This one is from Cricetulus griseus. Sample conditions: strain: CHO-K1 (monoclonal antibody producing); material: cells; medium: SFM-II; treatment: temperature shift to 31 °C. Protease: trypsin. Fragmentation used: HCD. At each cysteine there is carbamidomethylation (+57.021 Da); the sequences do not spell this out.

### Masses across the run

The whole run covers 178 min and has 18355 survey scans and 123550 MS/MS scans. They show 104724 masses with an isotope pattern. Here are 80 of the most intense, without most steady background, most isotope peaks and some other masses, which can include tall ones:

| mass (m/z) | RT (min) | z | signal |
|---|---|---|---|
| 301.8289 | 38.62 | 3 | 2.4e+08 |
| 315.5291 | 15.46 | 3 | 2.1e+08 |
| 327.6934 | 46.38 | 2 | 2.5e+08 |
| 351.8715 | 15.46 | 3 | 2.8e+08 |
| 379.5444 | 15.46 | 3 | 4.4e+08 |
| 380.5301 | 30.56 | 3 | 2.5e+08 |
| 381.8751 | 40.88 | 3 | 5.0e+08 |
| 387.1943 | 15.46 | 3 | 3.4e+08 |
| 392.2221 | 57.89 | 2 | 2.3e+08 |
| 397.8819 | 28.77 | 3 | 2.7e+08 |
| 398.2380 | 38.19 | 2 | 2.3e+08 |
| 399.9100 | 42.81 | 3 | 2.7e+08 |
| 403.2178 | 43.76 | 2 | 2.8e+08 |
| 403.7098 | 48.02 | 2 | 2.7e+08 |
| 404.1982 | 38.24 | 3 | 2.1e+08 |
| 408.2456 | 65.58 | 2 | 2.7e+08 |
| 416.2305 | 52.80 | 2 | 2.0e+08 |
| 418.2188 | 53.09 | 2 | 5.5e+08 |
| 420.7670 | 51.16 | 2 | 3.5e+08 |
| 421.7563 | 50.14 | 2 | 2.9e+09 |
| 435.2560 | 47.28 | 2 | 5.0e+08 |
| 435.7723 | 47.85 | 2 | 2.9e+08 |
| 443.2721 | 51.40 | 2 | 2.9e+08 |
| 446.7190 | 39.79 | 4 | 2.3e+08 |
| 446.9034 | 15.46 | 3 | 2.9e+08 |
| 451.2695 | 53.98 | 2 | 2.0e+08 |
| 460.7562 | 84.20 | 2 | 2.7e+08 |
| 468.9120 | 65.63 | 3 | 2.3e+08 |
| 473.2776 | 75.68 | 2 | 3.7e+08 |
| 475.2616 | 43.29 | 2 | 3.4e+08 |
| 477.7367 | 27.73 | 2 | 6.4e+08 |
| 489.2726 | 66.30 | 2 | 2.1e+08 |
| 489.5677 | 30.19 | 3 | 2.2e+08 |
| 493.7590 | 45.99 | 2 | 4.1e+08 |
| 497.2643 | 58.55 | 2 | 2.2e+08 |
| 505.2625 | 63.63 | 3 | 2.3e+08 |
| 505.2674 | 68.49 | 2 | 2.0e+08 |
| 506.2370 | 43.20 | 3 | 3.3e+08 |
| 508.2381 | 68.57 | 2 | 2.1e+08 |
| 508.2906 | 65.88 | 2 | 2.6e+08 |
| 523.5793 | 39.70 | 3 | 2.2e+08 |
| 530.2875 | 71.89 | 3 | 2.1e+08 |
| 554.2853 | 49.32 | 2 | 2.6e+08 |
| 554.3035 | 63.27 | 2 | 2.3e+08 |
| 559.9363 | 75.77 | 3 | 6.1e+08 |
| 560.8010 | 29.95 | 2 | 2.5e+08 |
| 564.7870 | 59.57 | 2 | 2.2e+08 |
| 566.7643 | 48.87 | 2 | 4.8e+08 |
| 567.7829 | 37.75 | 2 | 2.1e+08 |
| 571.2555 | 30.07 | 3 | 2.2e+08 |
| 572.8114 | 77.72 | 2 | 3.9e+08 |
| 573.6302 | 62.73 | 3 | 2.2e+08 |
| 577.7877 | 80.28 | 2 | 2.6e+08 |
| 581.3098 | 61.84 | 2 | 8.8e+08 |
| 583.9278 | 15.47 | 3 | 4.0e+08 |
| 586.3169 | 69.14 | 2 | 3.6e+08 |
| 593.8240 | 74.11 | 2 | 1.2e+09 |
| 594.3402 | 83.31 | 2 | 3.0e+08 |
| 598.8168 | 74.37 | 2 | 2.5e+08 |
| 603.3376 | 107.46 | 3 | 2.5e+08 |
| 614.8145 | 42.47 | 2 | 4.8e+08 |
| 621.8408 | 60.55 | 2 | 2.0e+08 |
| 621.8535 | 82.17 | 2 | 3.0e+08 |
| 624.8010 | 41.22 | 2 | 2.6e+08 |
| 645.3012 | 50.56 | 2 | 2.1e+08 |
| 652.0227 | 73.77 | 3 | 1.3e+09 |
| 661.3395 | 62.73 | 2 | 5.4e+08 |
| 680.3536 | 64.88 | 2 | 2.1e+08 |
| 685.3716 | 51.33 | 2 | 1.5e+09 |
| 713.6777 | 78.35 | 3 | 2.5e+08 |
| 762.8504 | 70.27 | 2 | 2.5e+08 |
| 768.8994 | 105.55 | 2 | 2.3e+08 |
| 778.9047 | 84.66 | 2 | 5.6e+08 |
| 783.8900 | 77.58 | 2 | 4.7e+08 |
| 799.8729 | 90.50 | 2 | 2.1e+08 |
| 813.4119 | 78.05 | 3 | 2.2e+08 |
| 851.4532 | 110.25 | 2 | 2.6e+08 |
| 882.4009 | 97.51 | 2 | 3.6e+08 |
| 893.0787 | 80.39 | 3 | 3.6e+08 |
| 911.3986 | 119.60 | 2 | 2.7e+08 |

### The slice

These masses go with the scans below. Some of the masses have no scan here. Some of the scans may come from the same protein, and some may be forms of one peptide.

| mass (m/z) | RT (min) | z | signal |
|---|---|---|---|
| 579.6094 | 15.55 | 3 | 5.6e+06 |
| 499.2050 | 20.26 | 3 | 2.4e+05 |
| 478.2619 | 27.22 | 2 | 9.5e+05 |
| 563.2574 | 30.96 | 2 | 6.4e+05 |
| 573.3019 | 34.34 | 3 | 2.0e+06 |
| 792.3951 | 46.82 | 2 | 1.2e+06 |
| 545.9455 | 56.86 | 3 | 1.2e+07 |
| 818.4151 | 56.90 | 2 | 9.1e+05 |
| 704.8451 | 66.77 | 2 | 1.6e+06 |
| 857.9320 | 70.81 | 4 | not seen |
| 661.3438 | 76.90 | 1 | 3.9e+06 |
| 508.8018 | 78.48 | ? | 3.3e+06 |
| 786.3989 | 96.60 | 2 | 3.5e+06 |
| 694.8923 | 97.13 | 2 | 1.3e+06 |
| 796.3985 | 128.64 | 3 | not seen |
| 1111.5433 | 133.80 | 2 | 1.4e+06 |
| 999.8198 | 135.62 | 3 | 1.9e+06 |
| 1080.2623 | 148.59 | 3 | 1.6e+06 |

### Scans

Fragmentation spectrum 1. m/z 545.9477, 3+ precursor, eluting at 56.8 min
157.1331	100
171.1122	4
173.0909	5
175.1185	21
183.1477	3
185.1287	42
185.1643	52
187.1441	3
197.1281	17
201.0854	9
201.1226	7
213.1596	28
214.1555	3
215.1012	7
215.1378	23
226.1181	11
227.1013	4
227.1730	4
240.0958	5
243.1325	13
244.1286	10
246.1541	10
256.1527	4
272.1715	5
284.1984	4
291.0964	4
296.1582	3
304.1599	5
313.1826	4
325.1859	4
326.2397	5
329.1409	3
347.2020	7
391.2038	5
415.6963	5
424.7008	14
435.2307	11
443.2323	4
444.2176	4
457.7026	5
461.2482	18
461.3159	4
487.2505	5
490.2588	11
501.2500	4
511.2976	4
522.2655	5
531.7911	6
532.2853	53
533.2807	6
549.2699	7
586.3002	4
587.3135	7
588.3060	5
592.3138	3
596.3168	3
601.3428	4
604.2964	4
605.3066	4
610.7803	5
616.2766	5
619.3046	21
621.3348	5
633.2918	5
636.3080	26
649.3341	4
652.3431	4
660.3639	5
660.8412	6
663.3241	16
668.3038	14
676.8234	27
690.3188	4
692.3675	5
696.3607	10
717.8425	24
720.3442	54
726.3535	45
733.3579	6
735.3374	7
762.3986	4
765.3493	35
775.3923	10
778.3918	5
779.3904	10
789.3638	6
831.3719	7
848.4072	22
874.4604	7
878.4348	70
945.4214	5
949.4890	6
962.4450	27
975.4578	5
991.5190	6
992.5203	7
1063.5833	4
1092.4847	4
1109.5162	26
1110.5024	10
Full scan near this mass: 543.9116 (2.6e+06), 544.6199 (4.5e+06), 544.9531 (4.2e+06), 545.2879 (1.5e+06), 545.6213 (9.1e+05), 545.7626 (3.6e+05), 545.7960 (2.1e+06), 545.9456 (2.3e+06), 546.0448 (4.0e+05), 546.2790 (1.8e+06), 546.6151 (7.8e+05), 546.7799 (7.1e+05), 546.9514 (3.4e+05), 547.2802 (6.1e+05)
What it could be:
1) ALVDKFNQGMANTAR	99%
Assignments: 175.1185 = y1, 246.1541 = y2, 347.2020 = y3, 461.2482 = y4, 532.2853 = y5, 663.3241 = y6, 720.3442 = y7, 848.4072 = y8, 424.7008 = y8^2, 962.4450 = y9, 1109.5162 = y10, 619.3046 = y11^2, 676.8234 = y12^2, 726.3535 = y13^2, 522.2655 = y14^3, 185.1287 = b2, 284.1984 = b3, 487.2505 = b9^2, 588.3060 = b11^2, 443.2323 = y4-H2O, 444.2176 = y4-NH3, 831.3719 = y8-NH3, 415.6963 = y8-H2O^2, 945.4214 = y9-NH3, 1092.4847 = y10-NH3, 668.3038 = y12-NH3^2, 717.8425 = y13-NH3^2, 636.3080 = b12-H2O^2, 157.1331 = a2, 173.0909 = internal-TA, 185.1643 = internal-LV-CO, 213.1596 = internal-LV, 215.1012 = internal-VD, 244.1286 = internal-DK

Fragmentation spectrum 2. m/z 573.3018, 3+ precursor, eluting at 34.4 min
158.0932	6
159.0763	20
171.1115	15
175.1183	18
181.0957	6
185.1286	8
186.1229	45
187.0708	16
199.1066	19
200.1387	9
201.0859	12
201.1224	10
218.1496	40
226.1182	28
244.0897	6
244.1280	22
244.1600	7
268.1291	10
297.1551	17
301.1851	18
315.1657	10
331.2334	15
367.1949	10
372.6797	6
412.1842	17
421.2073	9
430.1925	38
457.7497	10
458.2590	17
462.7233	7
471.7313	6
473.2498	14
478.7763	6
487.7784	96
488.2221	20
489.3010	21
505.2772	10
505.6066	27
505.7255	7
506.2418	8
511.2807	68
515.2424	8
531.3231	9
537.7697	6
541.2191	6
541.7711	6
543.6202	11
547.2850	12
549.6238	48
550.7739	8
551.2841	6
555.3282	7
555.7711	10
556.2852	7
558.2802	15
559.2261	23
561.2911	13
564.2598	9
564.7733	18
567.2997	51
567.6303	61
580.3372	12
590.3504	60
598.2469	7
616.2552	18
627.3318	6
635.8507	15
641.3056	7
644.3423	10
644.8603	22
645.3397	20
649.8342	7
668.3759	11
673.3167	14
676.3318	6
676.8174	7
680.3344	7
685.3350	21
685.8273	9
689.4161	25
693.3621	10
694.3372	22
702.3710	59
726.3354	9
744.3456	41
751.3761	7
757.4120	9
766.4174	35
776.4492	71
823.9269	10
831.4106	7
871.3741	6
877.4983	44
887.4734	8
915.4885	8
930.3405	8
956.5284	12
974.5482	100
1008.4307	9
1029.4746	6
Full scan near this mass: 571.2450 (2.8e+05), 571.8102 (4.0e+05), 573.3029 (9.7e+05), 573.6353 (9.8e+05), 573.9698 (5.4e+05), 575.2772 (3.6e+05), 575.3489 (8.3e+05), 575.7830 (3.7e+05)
What it could be:
1) ADKDEGKPTSVTSALAK	99%
Assignments: 218.1496 = y2, 331.2334 = y3, 489.3010 = y5, 590.3504 = y6, 689.4161 = y7, 776.4492 = y8, 877.4983 = y9, 974.5482 = y10, 487.7784 = y10^2, 580.3372 = y12^2, 644.8603 = y13^2, 702.3710 = y14^2, 766.4174 = y15^2, 511.2807 = y15^3, 823.9269 = y16^2, 549.6238 = y16^3, 187.0708 = b2, 315.1657 = b3, 430.1925 = b4, 616.2552 = b6, 744.3456 = b7, 372.6797 = b7^2, 421.2073 = b8^2, 471.7313 = b9^2, 1029.4746 = b10, 515.2424 = b10^2, 564.7733 = b11^2, 694.3372 = b14^2, 200.1387 = y2-H2O, 201.1224 = y2-NH3, 956.5284 = y10-H2O, 478.7763 = y10-H2O^2, 635.8507 = y13-H2O^2, 693.3621 = y14-H2O^2, 757.4120 = y15-H2O^2, 297.1551 = b3-H2O, 412.1842 = b4-H2O, 541.2191 = b5-H2O, 598.2469 = b6-H2O, 726.3354 = b7-H2O, 462.7233 = b9-H2O^2, 506.2418 = b10-H2O^2, 555.7711 = b11-H2O^2, 685.3350 = b14-H2O^2, 685.8273 = b14-NH3^2, 159.0763 = a2, 567.2997 = precursor-H2O^3, 567.6303 = precursor-NH3^3, 171.1115 = internal-PT-CO, 181.0957 = internal-PT-H2O, 185.1286 = internal-AL, 186.1229 = internal-GK, 199.1066 = internal-PT, 244.1280 = internal-DK

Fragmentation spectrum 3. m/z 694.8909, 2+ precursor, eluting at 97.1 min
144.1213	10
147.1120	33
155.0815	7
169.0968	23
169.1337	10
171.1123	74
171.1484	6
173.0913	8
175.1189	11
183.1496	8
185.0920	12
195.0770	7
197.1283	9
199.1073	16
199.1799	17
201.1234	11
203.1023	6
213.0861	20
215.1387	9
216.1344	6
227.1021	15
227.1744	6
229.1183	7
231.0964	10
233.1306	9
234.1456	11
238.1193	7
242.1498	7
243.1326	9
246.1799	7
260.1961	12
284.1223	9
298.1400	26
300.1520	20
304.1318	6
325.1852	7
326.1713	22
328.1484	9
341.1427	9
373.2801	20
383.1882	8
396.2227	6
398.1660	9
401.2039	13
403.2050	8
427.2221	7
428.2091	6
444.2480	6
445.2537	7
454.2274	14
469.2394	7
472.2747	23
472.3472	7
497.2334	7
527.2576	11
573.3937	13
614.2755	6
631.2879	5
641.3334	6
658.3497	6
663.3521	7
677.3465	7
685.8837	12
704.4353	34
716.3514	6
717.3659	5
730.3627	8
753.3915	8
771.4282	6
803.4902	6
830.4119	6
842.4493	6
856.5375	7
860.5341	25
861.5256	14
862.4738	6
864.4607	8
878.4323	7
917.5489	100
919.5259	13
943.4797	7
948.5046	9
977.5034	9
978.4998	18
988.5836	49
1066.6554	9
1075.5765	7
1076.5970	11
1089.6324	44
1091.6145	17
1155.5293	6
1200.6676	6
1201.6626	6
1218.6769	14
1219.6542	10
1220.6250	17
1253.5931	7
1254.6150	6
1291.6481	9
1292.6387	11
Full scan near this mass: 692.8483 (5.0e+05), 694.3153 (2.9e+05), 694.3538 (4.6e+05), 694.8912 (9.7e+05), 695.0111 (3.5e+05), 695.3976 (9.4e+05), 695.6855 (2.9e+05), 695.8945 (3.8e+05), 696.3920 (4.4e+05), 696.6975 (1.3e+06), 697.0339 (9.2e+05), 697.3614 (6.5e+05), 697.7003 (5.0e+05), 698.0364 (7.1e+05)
What it could be:
1) GIETAGGVMTVLIK	50%
2) GLETAGGVMTVLIK	50%
Leucine and isoleucine cannot be told apart here.
Assignments for the leading candidate: 147.1120 = y1, 260.1961 = y2, 373.2801 = y3, 472.3472 = y4, 573.3937 = y5, 704.4353 = y6, 860.5341 = y8, 917.5489 = y9, 988.5836 = y10, 1089.6324 = y11, 1218.6769 = y12, 171.1123 = b2, 300.1520 = b3, 401.2039 = b4, 1200.6676 = y12-H2O, 1201.6626 = y12-NH3, 383.1882 = b4-H2O, 454.2274 = b5-H2O, 685.8837 = precursor-H2O^2, 155.0815 = internal-TA-H2O, 173.0913 = internal-TA, 199.1799 = internal-LI-CO, 201.1234 = internal-TV, 203.1023 = internal-ET-CO, 213.0861 = internal-ET-H2O, 215.1387 = internal-IE-CO, 227.1744 = internal-LI, 231.0964 = internal-ET, 243.1326 = internal-IE

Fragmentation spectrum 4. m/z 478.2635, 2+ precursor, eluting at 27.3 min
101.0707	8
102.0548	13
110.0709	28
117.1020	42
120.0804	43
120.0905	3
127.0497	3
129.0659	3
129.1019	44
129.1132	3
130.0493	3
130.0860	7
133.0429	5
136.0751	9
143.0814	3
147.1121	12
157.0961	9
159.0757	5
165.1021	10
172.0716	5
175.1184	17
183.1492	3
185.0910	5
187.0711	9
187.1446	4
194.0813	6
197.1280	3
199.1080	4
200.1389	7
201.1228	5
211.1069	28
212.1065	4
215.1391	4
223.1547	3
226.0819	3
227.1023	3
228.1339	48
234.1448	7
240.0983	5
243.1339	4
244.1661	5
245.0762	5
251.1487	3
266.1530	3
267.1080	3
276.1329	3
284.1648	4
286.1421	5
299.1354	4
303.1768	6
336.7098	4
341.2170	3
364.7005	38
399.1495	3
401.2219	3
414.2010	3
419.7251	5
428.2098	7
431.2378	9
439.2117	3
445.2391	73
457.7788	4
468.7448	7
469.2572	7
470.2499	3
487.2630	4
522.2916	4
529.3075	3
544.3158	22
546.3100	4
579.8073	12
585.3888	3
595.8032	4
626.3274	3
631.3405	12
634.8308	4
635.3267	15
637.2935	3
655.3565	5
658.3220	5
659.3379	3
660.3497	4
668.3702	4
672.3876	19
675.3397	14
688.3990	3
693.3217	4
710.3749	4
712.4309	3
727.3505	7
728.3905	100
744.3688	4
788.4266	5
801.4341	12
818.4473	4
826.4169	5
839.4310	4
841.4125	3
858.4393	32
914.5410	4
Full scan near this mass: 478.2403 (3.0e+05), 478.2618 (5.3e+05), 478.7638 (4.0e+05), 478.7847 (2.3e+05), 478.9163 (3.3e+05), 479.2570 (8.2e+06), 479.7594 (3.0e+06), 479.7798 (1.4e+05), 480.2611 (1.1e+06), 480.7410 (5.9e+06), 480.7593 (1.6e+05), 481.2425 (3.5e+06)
What it could be:
1) VQPSVPNSK	99%
Assignments: 147.1121 = y1, 234.1448 = y2, 445.2391 = y4, 631.3405 = y6, 728.3905 = y7, 364.7005 = y7^2, 228.1339 = b2, 129.1019 = y1-H2O, 130.0860 = y1-NH3, 428.2098 = y4-NH3, 710.3749 = y7-H2O, 839.4310 = y8-NH3, 419.7251 = y8-H2O^2, 211.1069 = b2-NH3, 200.1389 = a2, 469.2572 = precursor-H2O^2, 299.1354 = internal-PNS, 101.0707 = immonium Q
Looks chimeric with: VGEQLQQR (2+, m/z 479.26): 157.0961 = b2, 175.1184 = y1, 286.1421 = b3, 303.1768 = y2, 414.2010 = b4, 431.2378 = y3, 544.3158 = y4, 858.4393 = y7

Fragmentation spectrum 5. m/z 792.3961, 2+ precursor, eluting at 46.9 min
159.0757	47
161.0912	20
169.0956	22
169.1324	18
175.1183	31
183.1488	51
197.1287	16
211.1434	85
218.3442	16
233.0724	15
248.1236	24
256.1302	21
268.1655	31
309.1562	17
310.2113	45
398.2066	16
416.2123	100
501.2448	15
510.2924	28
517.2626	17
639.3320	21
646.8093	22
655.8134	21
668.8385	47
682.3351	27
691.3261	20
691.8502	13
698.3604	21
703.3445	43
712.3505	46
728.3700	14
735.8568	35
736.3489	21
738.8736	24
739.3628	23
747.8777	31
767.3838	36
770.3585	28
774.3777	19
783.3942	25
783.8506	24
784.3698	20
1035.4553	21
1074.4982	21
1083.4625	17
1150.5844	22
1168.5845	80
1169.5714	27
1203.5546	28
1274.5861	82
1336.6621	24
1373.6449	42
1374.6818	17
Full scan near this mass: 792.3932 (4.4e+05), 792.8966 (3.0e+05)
What it could be:
1) LPVAEEQKGDTPASAA	99%
Assignments: 161.0912 = y2, 248.1236 = y3, 416.2123 = y5, 517.2626 = y6, 1074.4982 = y11, 1203.5546 = y12, 1274.5861 = y13, 1373.6449 = y14, 735.8568 = y15^2, 211.1434 = b2, 310.2113 = b3, 510.2924 = b5, 639.3320 = b6, 767.3838 = b7, 1168.5845 = b11, 1336.6621 = b13, 668.8385 = b13^2, 712.3505 = b14^2, 747.8777 = b15^2, 398.2066 = y5-H2O, 1150.5844 = b11-H2O, 703.3445 = b14-H2O^2, 738.8736 = b15-H2O^2, 739.3628 = b15-NH3^2, 183.1488 = a2, 783.3942 = precursor-H2O^2, 159.0757 = internal-AS, 169.0956 = internal-PA, 169.1324 = internal-PV-CO, 197.1287 = internal-PV, 256.1302 = internal-PAS, 268.1655 = internal-PVA

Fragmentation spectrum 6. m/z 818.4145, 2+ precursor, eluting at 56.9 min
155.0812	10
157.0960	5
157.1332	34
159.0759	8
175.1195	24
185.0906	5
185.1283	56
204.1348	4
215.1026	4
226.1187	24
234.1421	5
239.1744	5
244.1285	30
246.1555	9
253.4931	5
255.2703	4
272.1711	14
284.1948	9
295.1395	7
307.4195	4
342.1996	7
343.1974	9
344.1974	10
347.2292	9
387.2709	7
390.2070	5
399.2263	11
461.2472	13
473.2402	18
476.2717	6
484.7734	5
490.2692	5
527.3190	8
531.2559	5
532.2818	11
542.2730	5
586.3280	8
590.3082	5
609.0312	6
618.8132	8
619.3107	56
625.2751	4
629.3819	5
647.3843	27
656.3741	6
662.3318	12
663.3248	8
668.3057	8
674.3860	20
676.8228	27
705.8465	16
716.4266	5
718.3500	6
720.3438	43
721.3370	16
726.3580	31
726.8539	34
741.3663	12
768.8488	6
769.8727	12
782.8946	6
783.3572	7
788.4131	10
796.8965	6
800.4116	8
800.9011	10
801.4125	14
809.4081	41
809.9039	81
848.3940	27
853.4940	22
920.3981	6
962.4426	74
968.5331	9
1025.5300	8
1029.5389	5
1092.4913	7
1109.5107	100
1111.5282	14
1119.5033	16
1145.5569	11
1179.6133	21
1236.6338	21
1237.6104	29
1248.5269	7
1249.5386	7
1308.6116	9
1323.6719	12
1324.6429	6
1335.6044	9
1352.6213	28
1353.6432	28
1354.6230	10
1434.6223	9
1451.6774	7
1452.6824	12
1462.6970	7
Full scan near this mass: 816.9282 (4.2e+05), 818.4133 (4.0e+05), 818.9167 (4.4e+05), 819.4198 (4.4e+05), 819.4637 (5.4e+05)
The same neutral mass as scan 1, at another charge and at about the same time. Recurring here: that scan's y6, y7, y8, y9, y10, y11^2, y12^2 and y13^2.
What it could be:
1) ALVDKFNQGMANTAR	99%
Assignments: 175.1195 = y1, 246.1555 = y2, 461.2472 = y4, 532.2818 = y5, 663.3248 = y6, 720.3438 = y7, 848.3940 = y8, 962.4426 = y9, 1109.5107 = y10, 1237.6104 = y11, 619.3107 = y11^2, 1352.6213 = y12, 676.8228 = y12^2, 726.3580 = y13^2, 782.8946 = y14^2, 185.1283 = b2, 284.1948 = b3, 399.2263 = b4, 527.3190 = b5, 674.3860 = b6, 1092.4913 = y10-NH3, 1335.6044 = y12-NH3, 668.3057 = y12-NH3^2, 656.3741 = b6-H2O, 157.1332 = a2, 809.4081 = precursor-H2O^2, 809.9039 = precursor-NH3^2, 215.1026 = internal-VD, 244.1285 = internal-DK, 343.1974 = internal-VDK, 726.8539 = y13^2 iso1

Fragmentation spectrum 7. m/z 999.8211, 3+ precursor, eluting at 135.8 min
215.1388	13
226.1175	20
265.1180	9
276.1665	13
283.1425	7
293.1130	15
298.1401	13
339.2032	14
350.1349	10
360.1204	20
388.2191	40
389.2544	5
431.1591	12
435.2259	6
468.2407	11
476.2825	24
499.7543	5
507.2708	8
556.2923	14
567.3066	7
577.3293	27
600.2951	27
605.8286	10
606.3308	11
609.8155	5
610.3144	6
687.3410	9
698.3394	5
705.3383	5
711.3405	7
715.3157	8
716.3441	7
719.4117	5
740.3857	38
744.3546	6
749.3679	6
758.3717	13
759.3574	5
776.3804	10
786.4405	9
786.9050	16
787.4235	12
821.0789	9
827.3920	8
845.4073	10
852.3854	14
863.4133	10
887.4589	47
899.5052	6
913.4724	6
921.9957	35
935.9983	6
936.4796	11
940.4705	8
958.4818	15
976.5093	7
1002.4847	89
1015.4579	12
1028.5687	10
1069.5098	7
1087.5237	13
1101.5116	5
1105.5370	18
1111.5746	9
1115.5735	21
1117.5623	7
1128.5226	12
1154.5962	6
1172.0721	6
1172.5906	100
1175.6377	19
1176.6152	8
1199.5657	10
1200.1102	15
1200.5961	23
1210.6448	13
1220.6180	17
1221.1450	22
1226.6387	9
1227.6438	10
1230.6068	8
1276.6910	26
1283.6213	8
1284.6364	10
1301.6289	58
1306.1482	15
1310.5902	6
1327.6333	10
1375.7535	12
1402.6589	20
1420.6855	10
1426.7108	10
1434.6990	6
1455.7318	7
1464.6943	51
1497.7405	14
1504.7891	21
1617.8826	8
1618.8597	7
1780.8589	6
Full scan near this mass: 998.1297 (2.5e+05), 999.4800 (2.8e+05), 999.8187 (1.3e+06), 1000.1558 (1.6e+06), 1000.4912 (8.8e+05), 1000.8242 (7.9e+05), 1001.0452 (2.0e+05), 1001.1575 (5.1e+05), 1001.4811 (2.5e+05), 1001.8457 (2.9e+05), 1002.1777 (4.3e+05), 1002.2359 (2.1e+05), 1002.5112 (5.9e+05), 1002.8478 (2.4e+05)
What it could be:
1) TLSSSTQASIEIDSLYEGIDFYTSITR	99%
Assignments: 276.1665 = y2, 389.2544 = y3, 476.2825 = y4, 577.3293 = y5, 740.3857 = y6, 887.4589 = y7, 1002.4847 = y8, 1115.5735 = y9, 1172.5906 = y10, 1301.6289 = y11, 1464.6943 = y12, 215.1388 = b2, 705.3383 = b7, 776.3804 = b8, 863.4133 = b9, 976.5093 = b10, 1105.5370 = b11, 1420.6855 = b14, 435.2259 = y7-H2O^2, 1154.5962 = y10-H2O, 1283.6213 = y11-H2O, 687.3410 = b7-H2O, 758.3717 = b8-H2O, 759.3574 = b8-NH3, 845.4073 = b9-H2O, 958.4818 = b10-H2O, 1087.5237 = b11-H2O, 1200.5961 = b12-H2O, 1402.6589 = b14-H2O, 265.1180 = internal-YT, 293.1130 = internal-YE, 350.1349 = internal-YEG

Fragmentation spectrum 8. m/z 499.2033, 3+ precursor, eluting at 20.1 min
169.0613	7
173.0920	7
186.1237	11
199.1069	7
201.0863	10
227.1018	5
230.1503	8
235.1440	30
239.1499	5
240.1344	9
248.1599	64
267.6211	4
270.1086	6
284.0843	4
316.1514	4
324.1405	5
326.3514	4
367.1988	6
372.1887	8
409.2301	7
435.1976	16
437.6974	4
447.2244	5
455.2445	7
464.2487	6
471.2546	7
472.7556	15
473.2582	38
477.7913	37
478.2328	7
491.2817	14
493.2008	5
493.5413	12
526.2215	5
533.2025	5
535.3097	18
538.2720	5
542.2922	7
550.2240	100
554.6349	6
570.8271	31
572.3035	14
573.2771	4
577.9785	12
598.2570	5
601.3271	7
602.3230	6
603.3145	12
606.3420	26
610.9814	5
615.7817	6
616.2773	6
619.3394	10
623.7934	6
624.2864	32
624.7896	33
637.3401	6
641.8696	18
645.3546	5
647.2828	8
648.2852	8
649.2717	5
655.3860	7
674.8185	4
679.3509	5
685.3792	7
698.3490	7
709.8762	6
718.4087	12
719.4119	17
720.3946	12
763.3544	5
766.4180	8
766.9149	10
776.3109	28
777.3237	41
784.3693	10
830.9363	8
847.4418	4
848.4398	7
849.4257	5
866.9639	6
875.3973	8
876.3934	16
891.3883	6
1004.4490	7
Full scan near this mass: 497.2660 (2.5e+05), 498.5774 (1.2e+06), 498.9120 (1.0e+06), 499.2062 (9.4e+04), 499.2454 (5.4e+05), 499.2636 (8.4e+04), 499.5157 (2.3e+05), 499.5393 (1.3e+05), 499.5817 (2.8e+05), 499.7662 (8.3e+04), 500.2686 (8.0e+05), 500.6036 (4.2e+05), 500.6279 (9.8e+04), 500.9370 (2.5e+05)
What it could be:
1) QGDGSCQCHVGYK	90%
Assignments: 367.1988 = y3, 603.3145 = y5, 763.3544 = y6, 526.2215 = y8^2, 598.2570 = y10^2, 437.6974 = y7-NH3^2, 169.0613 = b2-NH3, 284.0843 = b3-NH3, 493.2008 = precursor-H2O^3
Looks chimeric with: RYDDPEVQKDTK (3+, m/z 498.58): 248.1599 = y2, 435.1976 = b3, 491.2817 = y4, 550.2240 = b4, 619.3394 = y5, 718.4087 = y6

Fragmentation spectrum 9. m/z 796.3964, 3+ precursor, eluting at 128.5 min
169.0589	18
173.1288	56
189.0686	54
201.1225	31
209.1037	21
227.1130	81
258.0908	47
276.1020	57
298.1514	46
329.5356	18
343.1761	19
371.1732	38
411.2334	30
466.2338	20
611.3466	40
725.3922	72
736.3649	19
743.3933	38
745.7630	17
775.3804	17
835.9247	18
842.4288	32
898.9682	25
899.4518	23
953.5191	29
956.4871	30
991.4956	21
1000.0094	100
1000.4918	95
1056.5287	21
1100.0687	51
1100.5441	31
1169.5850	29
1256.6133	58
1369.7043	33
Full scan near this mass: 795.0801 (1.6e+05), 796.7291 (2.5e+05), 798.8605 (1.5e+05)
What it could be:
1) GMSISDLADKLSTDDLNSLIAHA	99%
Assignments: 227.1130 = y2, 298.1514 = y3, 411.2334 = y4, 611.3466 = y6, 725.3922 = y7, 953.5191 = y9, 1169.5850 = y11, 1256.6133 = y12, 1369.7043 = y13, 842.4288 = y16^2, 898.9682 = y17^2, 956.4871 = y18^2, 1000.0094 = y19^2, 1056.5287 = y20^2, 1100.0687 = y21^2, 189.0686 = b2, 276.1020 = b3, 775.3804 = b8, 209.1037 = y2-H2O, 991.4956 = y19-NH3^2, 258.0908 = b3-H2O, 371.1732 = b4-H2O, 1000.4918 = b10-H2O, 173.1288 = internal-SI-CO, 201.1225 = internal-SI

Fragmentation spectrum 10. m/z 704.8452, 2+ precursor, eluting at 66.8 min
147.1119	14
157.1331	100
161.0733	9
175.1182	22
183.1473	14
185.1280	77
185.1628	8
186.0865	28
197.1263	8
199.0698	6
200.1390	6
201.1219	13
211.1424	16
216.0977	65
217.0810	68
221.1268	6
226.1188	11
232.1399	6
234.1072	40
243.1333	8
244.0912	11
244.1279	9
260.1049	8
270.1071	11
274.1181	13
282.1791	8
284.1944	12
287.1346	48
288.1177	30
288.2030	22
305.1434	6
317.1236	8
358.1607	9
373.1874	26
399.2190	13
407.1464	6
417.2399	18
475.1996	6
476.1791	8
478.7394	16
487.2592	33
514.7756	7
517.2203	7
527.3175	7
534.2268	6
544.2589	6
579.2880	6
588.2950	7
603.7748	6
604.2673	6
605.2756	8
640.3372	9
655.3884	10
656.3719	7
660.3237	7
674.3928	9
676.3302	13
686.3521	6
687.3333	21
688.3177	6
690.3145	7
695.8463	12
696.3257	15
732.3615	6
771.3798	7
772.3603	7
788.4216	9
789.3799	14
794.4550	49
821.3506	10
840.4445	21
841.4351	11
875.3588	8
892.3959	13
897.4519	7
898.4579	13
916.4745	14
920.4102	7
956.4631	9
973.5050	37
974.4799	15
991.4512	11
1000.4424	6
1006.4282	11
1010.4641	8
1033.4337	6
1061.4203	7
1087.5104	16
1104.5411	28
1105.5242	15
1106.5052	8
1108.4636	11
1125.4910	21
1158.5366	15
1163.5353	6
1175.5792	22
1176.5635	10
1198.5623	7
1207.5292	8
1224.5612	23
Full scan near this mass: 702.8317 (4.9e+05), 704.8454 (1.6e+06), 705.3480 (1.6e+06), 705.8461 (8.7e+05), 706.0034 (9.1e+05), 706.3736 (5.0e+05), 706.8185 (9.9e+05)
Relative to scan 6, the neutral mass is about 227.14 Da lighter. Shared peaks include scan 6's b2, b3, b4 and b5. Moved by the same mass: scan 6's y4 to 234.1072 (y2 here), y5 to 305.1434 (y3 here), y11 to 1010.4641 (y9 here), y12 to 1125.4910 (y10 here).
What it could be:
1) ALVDKFNQGMANT	99%
Assignments: 234.1072 = y2, 305.1434 = y3, 1010.4641 = y9, 1125.4910 = y10, 1224.5612 = y11, 185.1280 = b2, 284.1944 = b3, 399.2190 = b4, 527.3175 = b5, 788.4216 = b7, 916.4745 = b8, 973.5050 = b9, 487.2592 = b9^2, 1104.5411 = b10, 1175.5792 = b11, 588.2950 = b11^2, 216.0977 = y2-H2O, 217.0810 = y2-NH3, 287.1346 = y3-H2O, 288.1177 = y3-NH3, 475.1996 = y5-H2O, 476.1791 = y5-NH3, 1108.4636 = y10-NH3, 1207.5292 = y11-NH3, 603.7748 = y11-H2O^2, 604.2673 = y11-NH3^2, 660.3237 = y12-H2O^2, 656.3719 = b6-H2O, 478.7394 = b9-NH3^2, 1087.5104 = b10-NH3, 544.2589 = b10-NH3^2, 579.2880 = b11-H2O^2, 157.1331 = a2, 695.8463 = precursor-H2O^2, 696.3257 = precursor-NH3^2, 186.0865 = internal-QG, 244.1279 = internal-DK, 260.1049 = internal-GMA, 317.1236 = internal-QGM

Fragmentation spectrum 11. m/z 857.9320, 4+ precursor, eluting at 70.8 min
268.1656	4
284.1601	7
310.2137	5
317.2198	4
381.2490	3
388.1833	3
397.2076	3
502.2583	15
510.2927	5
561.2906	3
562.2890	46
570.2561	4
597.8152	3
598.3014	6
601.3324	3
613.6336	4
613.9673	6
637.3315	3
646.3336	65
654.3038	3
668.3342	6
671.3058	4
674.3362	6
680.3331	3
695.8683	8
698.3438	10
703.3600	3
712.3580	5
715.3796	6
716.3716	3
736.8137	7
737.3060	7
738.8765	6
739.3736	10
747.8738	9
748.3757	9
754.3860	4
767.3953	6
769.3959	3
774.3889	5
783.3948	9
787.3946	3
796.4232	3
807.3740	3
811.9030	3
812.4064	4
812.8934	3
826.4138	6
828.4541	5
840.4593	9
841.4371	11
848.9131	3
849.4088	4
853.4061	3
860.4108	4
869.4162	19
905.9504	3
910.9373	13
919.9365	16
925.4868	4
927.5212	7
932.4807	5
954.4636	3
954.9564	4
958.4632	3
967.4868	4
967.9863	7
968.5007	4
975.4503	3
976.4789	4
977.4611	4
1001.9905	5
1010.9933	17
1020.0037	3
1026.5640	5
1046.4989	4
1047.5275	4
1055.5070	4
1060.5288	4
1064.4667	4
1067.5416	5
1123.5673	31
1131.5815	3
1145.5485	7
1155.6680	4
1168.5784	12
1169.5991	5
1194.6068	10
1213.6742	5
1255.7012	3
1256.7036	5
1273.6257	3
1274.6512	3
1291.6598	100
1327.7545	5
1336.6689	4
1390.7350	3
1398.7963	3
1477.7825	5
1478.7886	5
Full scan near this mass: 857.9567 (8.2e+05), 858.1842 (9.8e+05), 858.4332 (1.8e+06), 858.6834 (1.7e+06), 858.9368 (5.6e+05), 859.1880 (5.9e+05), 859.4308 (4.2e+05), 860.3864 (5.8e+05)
Compared with scan 5, this peptide measures about 1844.92 Da heavier. The peaks in common include that scan's b3, b5, b7, b11, b13, b14^2 and b15^2.
What it could be:
1) LPVAEEQKGDTPASAAGDTLSVPAPTVQHEDAVK	99%
Assignments: 317.2198 = y3, 561.2906 = y5, 698.3438 = y6, 826.4138 = y7, 925.4868 = y8, 1123.5673 = y10, 562.2890 = y10^2, 1194.6068 = y11, 597.8152 = y11^2, 1291.6598 = y12, 646.3336 = y12^2, 1390.7350 = y13, 695.8683 = y13^2, 1477.7825 = y14, 739.3736 = y14^2, 932.4807 = y18^2, 967.9863 = y19^2, 754.3860 = y23^3, 310.2137 = b3, 381.2490 = b4, 510.2927 = b5, 767.3953 = b7, 1067.5416 = b10, 1168.5784 = b11, 1336.6689 = b13, 712.3580 = b14^2, 747.8738 = b15^2, 783.3948 = b16^2, 811.9030 = b17^2, 869.4162 = b18^2, 919.9365 = b19^2, 976.4789 = b20^2, 1020.0037 = b21^2, 680.3331 = y6-H2O, 1274.6512 = y12-NH3, 637.3315 = y12-H2O^2, 703.3600 = b14-H2O^2, 738.8765 = b15-H2O^2, 774.3889 = b16-H2O^2, 860.4108 = b18-H2O^2, 910.9373 = b19-H2O^2, 967.4868 = b20-H2O^2, 1010.9933 = b21-H2O^2, 1060.5288 = b22-H2O^2, 268.1656 = internal-PVA, 284.1601 = internal-SVP, 397.2076 = internal-PVAE, 654.3038 = internal-PVAEEQ, 748.3757 = b15^2 iso1, 812.4064 = b17^2 iso1, 1478.7886 = y14 iso1
Looks chimeric with: STQAATQVVLNVPETR (2+, m/z 857.46): 388.1833 = b4, 502.2583 = y4, 601.3324 = y5, 787.3946 = b8, 828.4541 = y7, 927.5212 = y8, 1255.7012 = y11

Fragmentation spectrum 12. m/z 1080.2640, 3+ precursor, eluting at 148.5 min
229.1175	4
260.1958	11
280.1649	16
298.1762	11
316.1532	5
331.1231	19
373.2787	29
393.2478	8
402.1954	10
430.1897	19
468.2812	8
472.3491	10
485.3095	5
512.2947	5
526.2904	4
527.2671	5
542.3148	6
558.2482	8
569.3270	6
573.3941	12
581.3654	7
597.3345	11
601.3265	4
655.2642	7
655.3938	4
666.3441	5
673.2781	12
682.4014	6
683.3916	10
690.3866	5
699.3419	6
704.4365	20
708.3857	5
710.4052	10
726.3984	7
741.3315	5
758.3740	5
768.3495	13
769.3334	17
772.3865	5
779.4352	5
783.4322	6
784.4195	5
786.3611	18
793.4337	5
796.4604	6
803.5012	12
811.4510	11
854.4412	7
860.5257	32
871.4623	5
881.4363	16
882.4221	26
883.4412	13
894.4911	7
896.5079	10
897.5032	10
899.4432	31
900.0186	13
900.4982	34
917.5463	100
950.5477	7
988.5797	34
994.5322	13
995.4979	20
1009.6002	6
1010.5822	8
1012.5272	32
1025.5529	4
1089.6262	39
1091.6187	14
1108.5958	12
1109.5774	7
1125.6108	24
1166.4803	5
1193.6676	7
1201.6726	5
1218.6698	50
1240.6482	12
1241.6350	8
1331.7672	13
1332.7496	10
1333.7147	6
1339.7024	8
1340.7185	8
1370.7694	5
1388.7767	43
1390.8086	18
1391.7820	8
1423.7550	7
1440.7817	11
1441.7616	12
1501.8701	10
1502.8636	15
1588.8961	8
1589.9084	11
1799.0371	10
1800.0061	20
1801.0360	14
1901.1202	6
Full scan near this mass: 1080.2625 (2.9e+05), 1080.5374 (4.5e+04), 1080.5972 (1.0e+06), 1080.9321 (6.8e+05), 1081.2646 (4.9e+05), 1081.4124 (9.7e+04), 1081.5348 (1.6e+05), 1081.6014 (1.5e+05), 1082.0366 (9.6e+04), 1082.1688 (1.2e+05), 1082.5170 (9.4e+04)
What it could be:
1) SENVQDLLLLDVTPLSLGIETAGGVMTVLIK	99%
Assignments: 260.1958 = y2, 373.2787 = y3, 472.3491 = y4, 573.3941 = y5, 704.4365 = y6, 803.5012 = y7, 860.5257 = y8, 917.5463 = y9, 988.5797 = y10, 1089.6262 = y11, 1218.6698 = y12, 1331.7672 = y13, 1388.7767 = y14, 1501.8701 = y15, 1588.8961 = y16, 1799.0371 = y18, 900.0186 = y18^2, 950.5477 = y19^2, 331.1231 = b3, 430.1897 = b4, 558.2482 = b5, 673.2781 = b6, 786.3611 = b7, 899.4432 = b8, 1012.5272 = b9, 1125.6108 = b10, 1240.6482 = b11, 1339.7024 = b12, 393.2478 = y7-H2O^2, 601.3265 = y12-NH3^2, 1370.7694 = y14-H2O, 1332.7496 = y26-NH3^2, 1502.8636 = y29-H2O^2, 655.2642 = b6-H2O, 768.3495 = b7-H2O, 769.3334 = b7-NH3, 881.4363 = b8-H2O, 882.4221 = b8-NH3, 995.4979 = b9-NH3, 1108.5958 = b10-NH3, 402.1954 = a4, 229.1175 = internal-DL, 280.1649 = internal-VTP-H2O, 298.1762 = internal-VTP, 468.2812 = internal-PLSLG, 581.3654 = internal-PLSLGI, 1589.9084 = y16 iso1

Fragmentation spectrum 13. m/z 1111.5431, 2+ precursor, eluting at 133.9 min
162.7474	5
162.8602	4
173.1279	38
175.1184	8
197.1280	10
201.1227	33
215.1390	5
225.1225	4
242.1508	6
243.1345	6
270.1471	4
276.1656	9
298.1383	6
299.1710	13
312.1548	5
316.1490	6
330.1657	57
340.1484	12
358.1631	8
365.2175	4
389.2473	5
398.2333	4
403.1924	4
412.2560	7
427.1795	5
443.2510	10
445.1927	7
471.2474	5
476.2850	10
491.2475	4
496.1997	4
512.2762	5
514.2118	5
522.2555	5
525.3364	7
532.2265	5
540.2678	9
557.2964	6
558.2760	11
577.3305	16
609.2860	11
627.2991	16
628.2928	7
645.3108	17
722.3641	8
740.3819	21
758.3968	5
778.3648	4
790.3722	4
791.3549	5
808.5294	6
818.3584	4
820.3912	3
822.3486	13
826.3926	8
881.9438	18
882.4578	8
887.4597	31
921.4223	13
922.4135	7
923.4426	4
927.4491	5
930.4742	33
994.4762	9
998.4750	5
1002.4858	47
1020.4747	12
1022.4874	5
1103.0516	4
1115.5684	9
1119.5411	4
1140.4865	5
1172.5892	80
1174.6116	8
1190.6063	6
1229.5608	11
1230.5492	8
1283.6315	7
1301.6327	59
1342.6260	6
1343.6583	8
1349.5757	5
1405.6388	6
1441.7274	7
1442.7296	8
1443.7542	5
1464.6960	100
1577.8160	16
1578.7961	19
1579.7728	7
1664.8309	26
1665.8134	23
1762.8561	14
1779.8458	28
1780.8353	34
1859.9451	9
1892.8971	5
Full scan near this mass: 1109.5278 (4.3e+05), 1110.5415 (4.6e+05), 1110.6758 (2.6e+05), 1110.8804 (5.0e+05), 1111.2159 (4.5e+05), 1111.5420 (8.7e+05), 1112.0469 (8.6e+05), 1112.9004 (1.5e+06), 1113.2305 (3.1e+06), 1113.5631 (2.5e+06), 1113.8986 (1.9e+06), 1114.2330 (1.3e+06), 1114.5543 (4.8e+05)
Against scan 7, the neutral mass is about 775.37 Da lighter. The peaks in common include scan 7's y5, y6, y7, y8, y9, y10, y11 and y12. Shifted by that mass: scan 7's b11 to 330.1657 (b3 here), b14 to 645.3108 (b6 here).
What it could be:
1) SIEIDSLYEGIDFYTSITR	99%
Assignments: 175.1184 = y1, 276.1656 = y2, 389.2473 = y3, 476.2850 = y4, 577.3305 = y5, 740.3819 = y6, 887.4597 = y7, 1002.4858 = y8, 1115.5684 = y9, 1172.5892 = y10, 1301.6327 = y11, 1464.6960 = y12, 1664.8309 = y14, 1779.8458 = y15, 1892.8971 = y16, 201.1227 = b2, 330.1657 = b3, 443.2510 = b4, 558.2760 = b5, 645.3108 = b6, 758.3968 = b7, 1283.6315 = y11-H2O, 312.1548 = b3-H2O, 540.2678 = b5-H2O, 627.2991 = b6-H2O, 173.1279 = a2, 197.1280 = internal-IT-H2O, 215.1390 = internal-IT, 225.1225 = internal-IE-H2O, 243.1345 = internal-IE, 298.1383 = internal-IDS-H2O, 316.1490 = internal-IDS, 445.1927 = internal-EIDS, 1780.8353 = y15 iso1

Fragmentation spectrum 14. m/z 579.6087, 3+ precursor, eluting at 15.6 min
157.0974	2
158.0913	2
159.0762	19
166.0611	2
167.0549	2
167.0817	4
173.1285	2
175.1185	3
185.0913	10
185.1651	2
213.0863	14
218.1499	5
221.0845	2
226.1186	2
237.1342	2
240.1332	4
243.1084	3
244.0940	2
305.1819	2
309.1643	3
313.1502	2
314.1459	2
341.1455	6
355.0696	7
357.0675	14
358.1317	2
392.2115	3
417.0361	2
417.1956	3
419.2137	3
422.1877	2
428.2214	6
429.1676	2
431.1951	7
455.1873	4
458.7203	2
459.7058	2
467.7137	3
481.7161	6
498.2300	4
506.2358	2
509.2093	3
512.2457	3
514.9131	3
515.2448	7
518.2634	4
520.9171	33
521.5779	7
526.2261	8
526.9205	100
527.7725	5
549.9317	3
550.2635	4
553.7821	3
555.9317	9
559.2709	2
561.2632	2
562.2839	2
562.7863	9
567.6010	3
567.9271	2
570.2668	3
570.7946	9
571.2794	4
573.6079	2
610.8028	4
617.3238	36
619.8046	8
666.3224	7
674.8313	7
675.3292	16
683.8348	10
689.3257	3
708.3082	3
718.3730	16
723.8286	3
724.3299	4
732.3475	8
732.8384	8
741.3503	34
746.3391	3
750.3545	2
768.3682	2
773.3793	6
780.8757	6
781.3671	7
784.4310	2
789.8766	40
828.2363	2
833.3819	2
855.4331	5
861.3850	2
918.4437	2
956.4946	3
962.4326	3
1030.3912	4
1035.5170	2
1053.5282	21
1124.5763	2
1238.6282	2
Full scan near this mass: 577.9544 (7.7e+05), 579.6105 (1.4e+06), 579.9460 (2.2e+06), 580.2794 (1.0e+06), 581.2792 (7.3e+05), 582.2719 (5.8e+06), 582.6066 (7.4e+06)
What it could be:
1) ASPDQNAPTHTPQSSAK	99%
Assignments: 218.1499 = y2, 305.1819 = y3, 392.2115 = y4, 617.3238 = y6, 309.1643 = y6^2, 718.3730 = y7, 855.4331 = y8, 428.2214 = y8^2, 956.4946 = y9, 1053.5282 = y10, 1124.5763 = y11, 562.7863 = y11^2, 1238.6282 = y12, 619.8046 = y12^2, 683.8348 = y13^2, 741.3503 = y14^2, 789.8766 = y15^2, 526.9205 = y15^3, 833.3819 = y16^2, 555.9317 = y16^3, 159.0762 = b2, 419.2137 = y8-H2O^2, 1035.5170 = y10-H2O, 518.2634 = y10-H2O^2, 553.7821 = y11-H2O^2, 610.8028 = y12-H2O^2, 674.8313 = y13-H2O^2, 675.3292 = y13-NH3^2, 732.3475 = y14-H2O^2, 732.8384 = y14-NH3^2, 780.8757 = y15-H2O^2, 781.3671 = y15-NH3^2, 708.3082 = b14-NH3^2, 573.6079 = precursor-H2O^3, 157.0974 = internal-SP-CO, 167.0817 = internal-SP-H2O, 185.0913 = internal-SP, 213.0863 = internal-PD, 226.1186 = internal-PQ, 243.1084 = internal-QN, 244.0940 = internal-DQ, 313.1502 = internal-PQS, 314.1459 = internal-QNA, 341.1455 = internal-PDQ, 358.1317 = internal-DQN, 455.1873 = internal-PDQN, 526.2261 = internal-PDQNA

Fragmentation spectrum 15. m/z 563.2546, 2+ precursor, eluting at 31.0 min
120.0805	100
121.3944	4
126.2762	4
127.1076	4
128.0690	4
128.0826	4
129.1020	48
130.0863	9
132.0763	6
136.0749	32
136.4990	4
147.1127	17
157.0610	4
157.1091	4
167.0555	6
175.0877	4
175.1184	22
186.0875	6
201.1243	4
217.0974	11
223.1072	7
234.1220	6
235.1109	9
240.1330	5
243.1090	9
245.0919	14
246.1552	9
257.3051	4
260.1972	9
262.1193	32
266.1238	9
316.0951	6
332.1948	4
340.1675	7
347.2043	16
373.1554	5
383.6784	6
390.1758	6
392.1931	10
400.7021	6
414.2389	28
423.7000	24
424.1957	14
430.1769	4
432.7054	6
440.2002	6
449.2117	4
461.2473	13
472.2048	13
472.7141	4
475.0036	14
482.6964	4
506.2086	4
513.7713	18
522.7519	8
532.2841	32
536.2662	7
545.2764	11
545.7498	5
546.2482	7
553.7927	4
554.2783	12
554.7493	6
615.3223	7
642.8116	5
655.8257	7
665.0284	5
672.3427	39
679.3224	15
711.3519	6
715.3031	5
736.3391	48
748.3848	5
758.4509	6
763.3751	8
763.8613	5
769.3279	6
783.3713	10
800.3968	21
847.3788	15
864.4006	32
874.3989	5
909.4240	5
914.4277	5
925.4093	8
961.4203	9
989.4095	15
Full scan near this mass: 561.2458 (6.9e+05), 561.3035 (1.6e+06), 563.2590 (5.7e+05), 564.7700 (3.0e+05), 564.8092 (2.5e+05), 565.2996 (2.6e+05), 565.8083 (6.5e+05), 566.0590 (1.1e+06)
Against scan 6, the neutral mass is about 510.32 Da lighter. Shared peaks include that scan's y1, y2, y4 and y5.
What it could be:
1) FNQGM[Oxidation]ANTAR	99%
Assignments: 175.1184 = y1, 246.1552 = y2, 347.2043 = y3, 461.2473 = y4, 532.2841 = y5, 679.3224 = y6, 340.1675 = y6^2, 736.3391 = y7, 864.4006 = y8, 432.7054 = y8^2, 262.1193 = b2, 390.1758 = b3, 157.1091 = y1-H2O, 615.3223 = y6-CH4SO, 672.3427 = y7-CH4SO, 800.3968 = y8-CH4SO, 847.3788 = y8-NH3, 400.7021 = y8-CH4SO^2, 423.7000 = y8-H2O^2, 424.1957 = y8-NH3^2, 961.4203 = y9-NH3, 245.0919 = b2-NH3, 373.1554 = b3-NH3, 430.1769 = b4-NH3, 234.1220 = a2, 554.7493 = precursor-NH3^2, 186.0875 = internal-QG, 243.1090 = internal-NQ, 120.0805 = immonium F

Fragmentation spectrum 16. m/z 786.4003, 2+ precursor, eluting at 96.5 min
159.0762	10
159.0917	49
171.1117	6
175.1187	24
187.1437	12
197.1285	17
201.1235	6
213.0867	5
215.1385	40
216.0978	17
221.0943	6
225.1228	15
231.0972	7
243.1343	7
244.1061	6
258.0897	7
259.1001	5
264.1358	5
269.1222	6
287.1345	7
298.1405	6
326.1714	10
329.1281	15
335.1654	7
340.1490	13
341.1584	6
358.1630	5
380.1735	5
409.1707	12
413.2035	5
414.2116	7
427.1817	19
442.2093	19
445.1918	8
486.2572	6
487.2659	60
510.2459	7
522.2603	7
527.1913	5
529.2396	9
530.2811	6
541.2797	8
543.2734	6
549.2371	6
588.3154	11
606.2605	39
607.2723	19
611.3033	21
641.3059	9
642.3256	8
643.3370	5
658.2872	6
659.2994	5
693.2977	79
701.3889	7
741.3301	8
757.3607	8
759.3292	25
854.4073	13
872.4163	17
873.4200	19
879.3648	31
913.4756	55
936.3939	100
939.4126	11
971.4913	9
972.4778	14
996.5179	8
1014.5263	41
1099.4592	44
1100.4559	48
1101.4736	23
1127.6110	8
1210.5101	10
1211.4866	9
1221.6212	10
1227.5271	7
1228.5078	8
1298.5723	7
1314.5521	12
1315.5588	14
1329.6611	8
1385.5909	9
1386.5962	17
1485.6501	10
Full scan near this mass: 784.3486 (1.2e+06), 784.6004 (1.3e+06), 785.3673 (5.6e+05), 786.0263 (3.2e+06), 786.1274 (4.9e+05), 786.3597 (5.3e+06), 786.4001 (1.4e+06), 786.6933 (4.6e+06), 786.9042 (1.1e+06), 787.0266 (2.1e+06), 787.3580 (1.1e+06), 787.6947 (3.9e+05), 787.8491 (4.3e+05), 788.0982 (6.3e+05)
What it could be:
1) ELDSITPDITPGWK	99%
Assignments: 487.2659 = y4, 588.3154 = y5, 701.3889 = y6, 913.4756 = y8, 1014.5263 = y9, 1127.6110 = y10, 1329.6611 = y12, 243.1343 = b2, 358.1630 = b3, 445.1918 = b4, 996.5179 = y9-H2O, 225.1228 = b2-H2O, 340.1490 = b3-H2O, 427.1817 = b4-H2O, 641.3059 = b6-H2O, 215.1385 = a2, 326.1714 = internal-PDI, 341.1584 = internal-PGW, 442.2093 = internal-TPGW, 159.0917 = immonium W
Looks chimeric with: LTESPCALVASQYGWSGNMER (3+, m/z 786.02): 175.1187 = y1, 693.2977 = y6, 759.3292 = b7, 872.4163 = b8, 936.3939 = y8, 971.4913 = b9, 1099.4592 = y9, 1227.5271 = y10, 1314.5521 = y11, 1385.5909 = y12

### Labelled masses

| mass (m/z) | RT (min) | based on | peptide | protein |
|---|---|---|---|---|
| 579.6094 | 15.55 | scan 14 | ASPDQNAPTHTPQSSAK | Clint1 |
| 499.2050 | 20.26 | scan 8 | QGDGSCQCHVGYK | CRELD2 |
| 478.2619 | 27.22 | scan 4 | VQPSVPNSK | Clint1 |
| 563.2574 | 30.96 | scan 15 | FNQGM[Oxidation]ANTAR | CRELD2 |
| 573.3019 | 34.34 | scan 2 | ADKDEGKPTSVTSALAK | a variant or close relative of Immt |
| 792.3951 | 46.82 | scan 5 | LPVAEEQKGDTPASAA | Immt |
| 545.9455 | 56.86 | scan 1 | ALVDKFNQGMANTAR | CRELD2 |
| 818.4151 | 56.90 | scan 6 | ALVDKFNQGMANTAR | CRELD2 |
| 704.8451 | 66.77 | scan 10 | ALVDKFNQGMANT | CRELD2 |
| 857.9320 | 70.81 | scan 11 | LPVAEEQKGDTPASAAGDTLSVPAPTVQHEDAVK | Immt |
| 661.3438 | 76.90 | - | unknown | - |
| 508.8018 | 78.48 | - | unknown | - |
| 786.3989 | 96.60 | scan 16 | ELDSITPDITPGWK | Immt |
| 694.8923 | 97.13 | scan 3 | GIETAGGVMTVLIK (I or L uncertain) | HSPA8 |
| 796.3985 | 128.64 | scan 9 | GMSISDLADKLSTDDLNSLIAHA | Immt |
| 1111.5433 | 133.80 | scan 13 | SIEIDSLYEGIDFYTSITR | HSPA8 |
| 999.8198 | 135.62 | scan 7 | TLSSSTQASIEIDSLYEGIDFYTSITR | HSPA8 |
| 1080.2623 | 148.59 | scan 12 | SENVQDLLLLDVTPLSLGIETAGGVMTVLIK | HSPA8 |

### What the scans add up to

- Scans 1, 6, 8, 10 and 15: 4 peptides of Protein disulfide isomerase CRELD2 (CRELD2, Q60438). These scans cover residues 35-49 and 160-172 of its 348 residues.
- Scans 2, 5, 9, 11 and 16: 5 peptides of MICOS complex subunit MIC60 (Immt, A0A9J7JX72) or of its close relatives.
- Scans 3, 7, 12 and 13: 4 peptides of Heat shock cognate 71 kDa protein (HSPA8, P19378). These scans cover residues 273-299 and 385-415 of its 646 residues.
- Scans 4 and 14: 2 peptides of Clathrin interactor 1 isoform X4 (Clint1, A0A9J7JW55). These scans cover residues 298-323 of its 643 residues.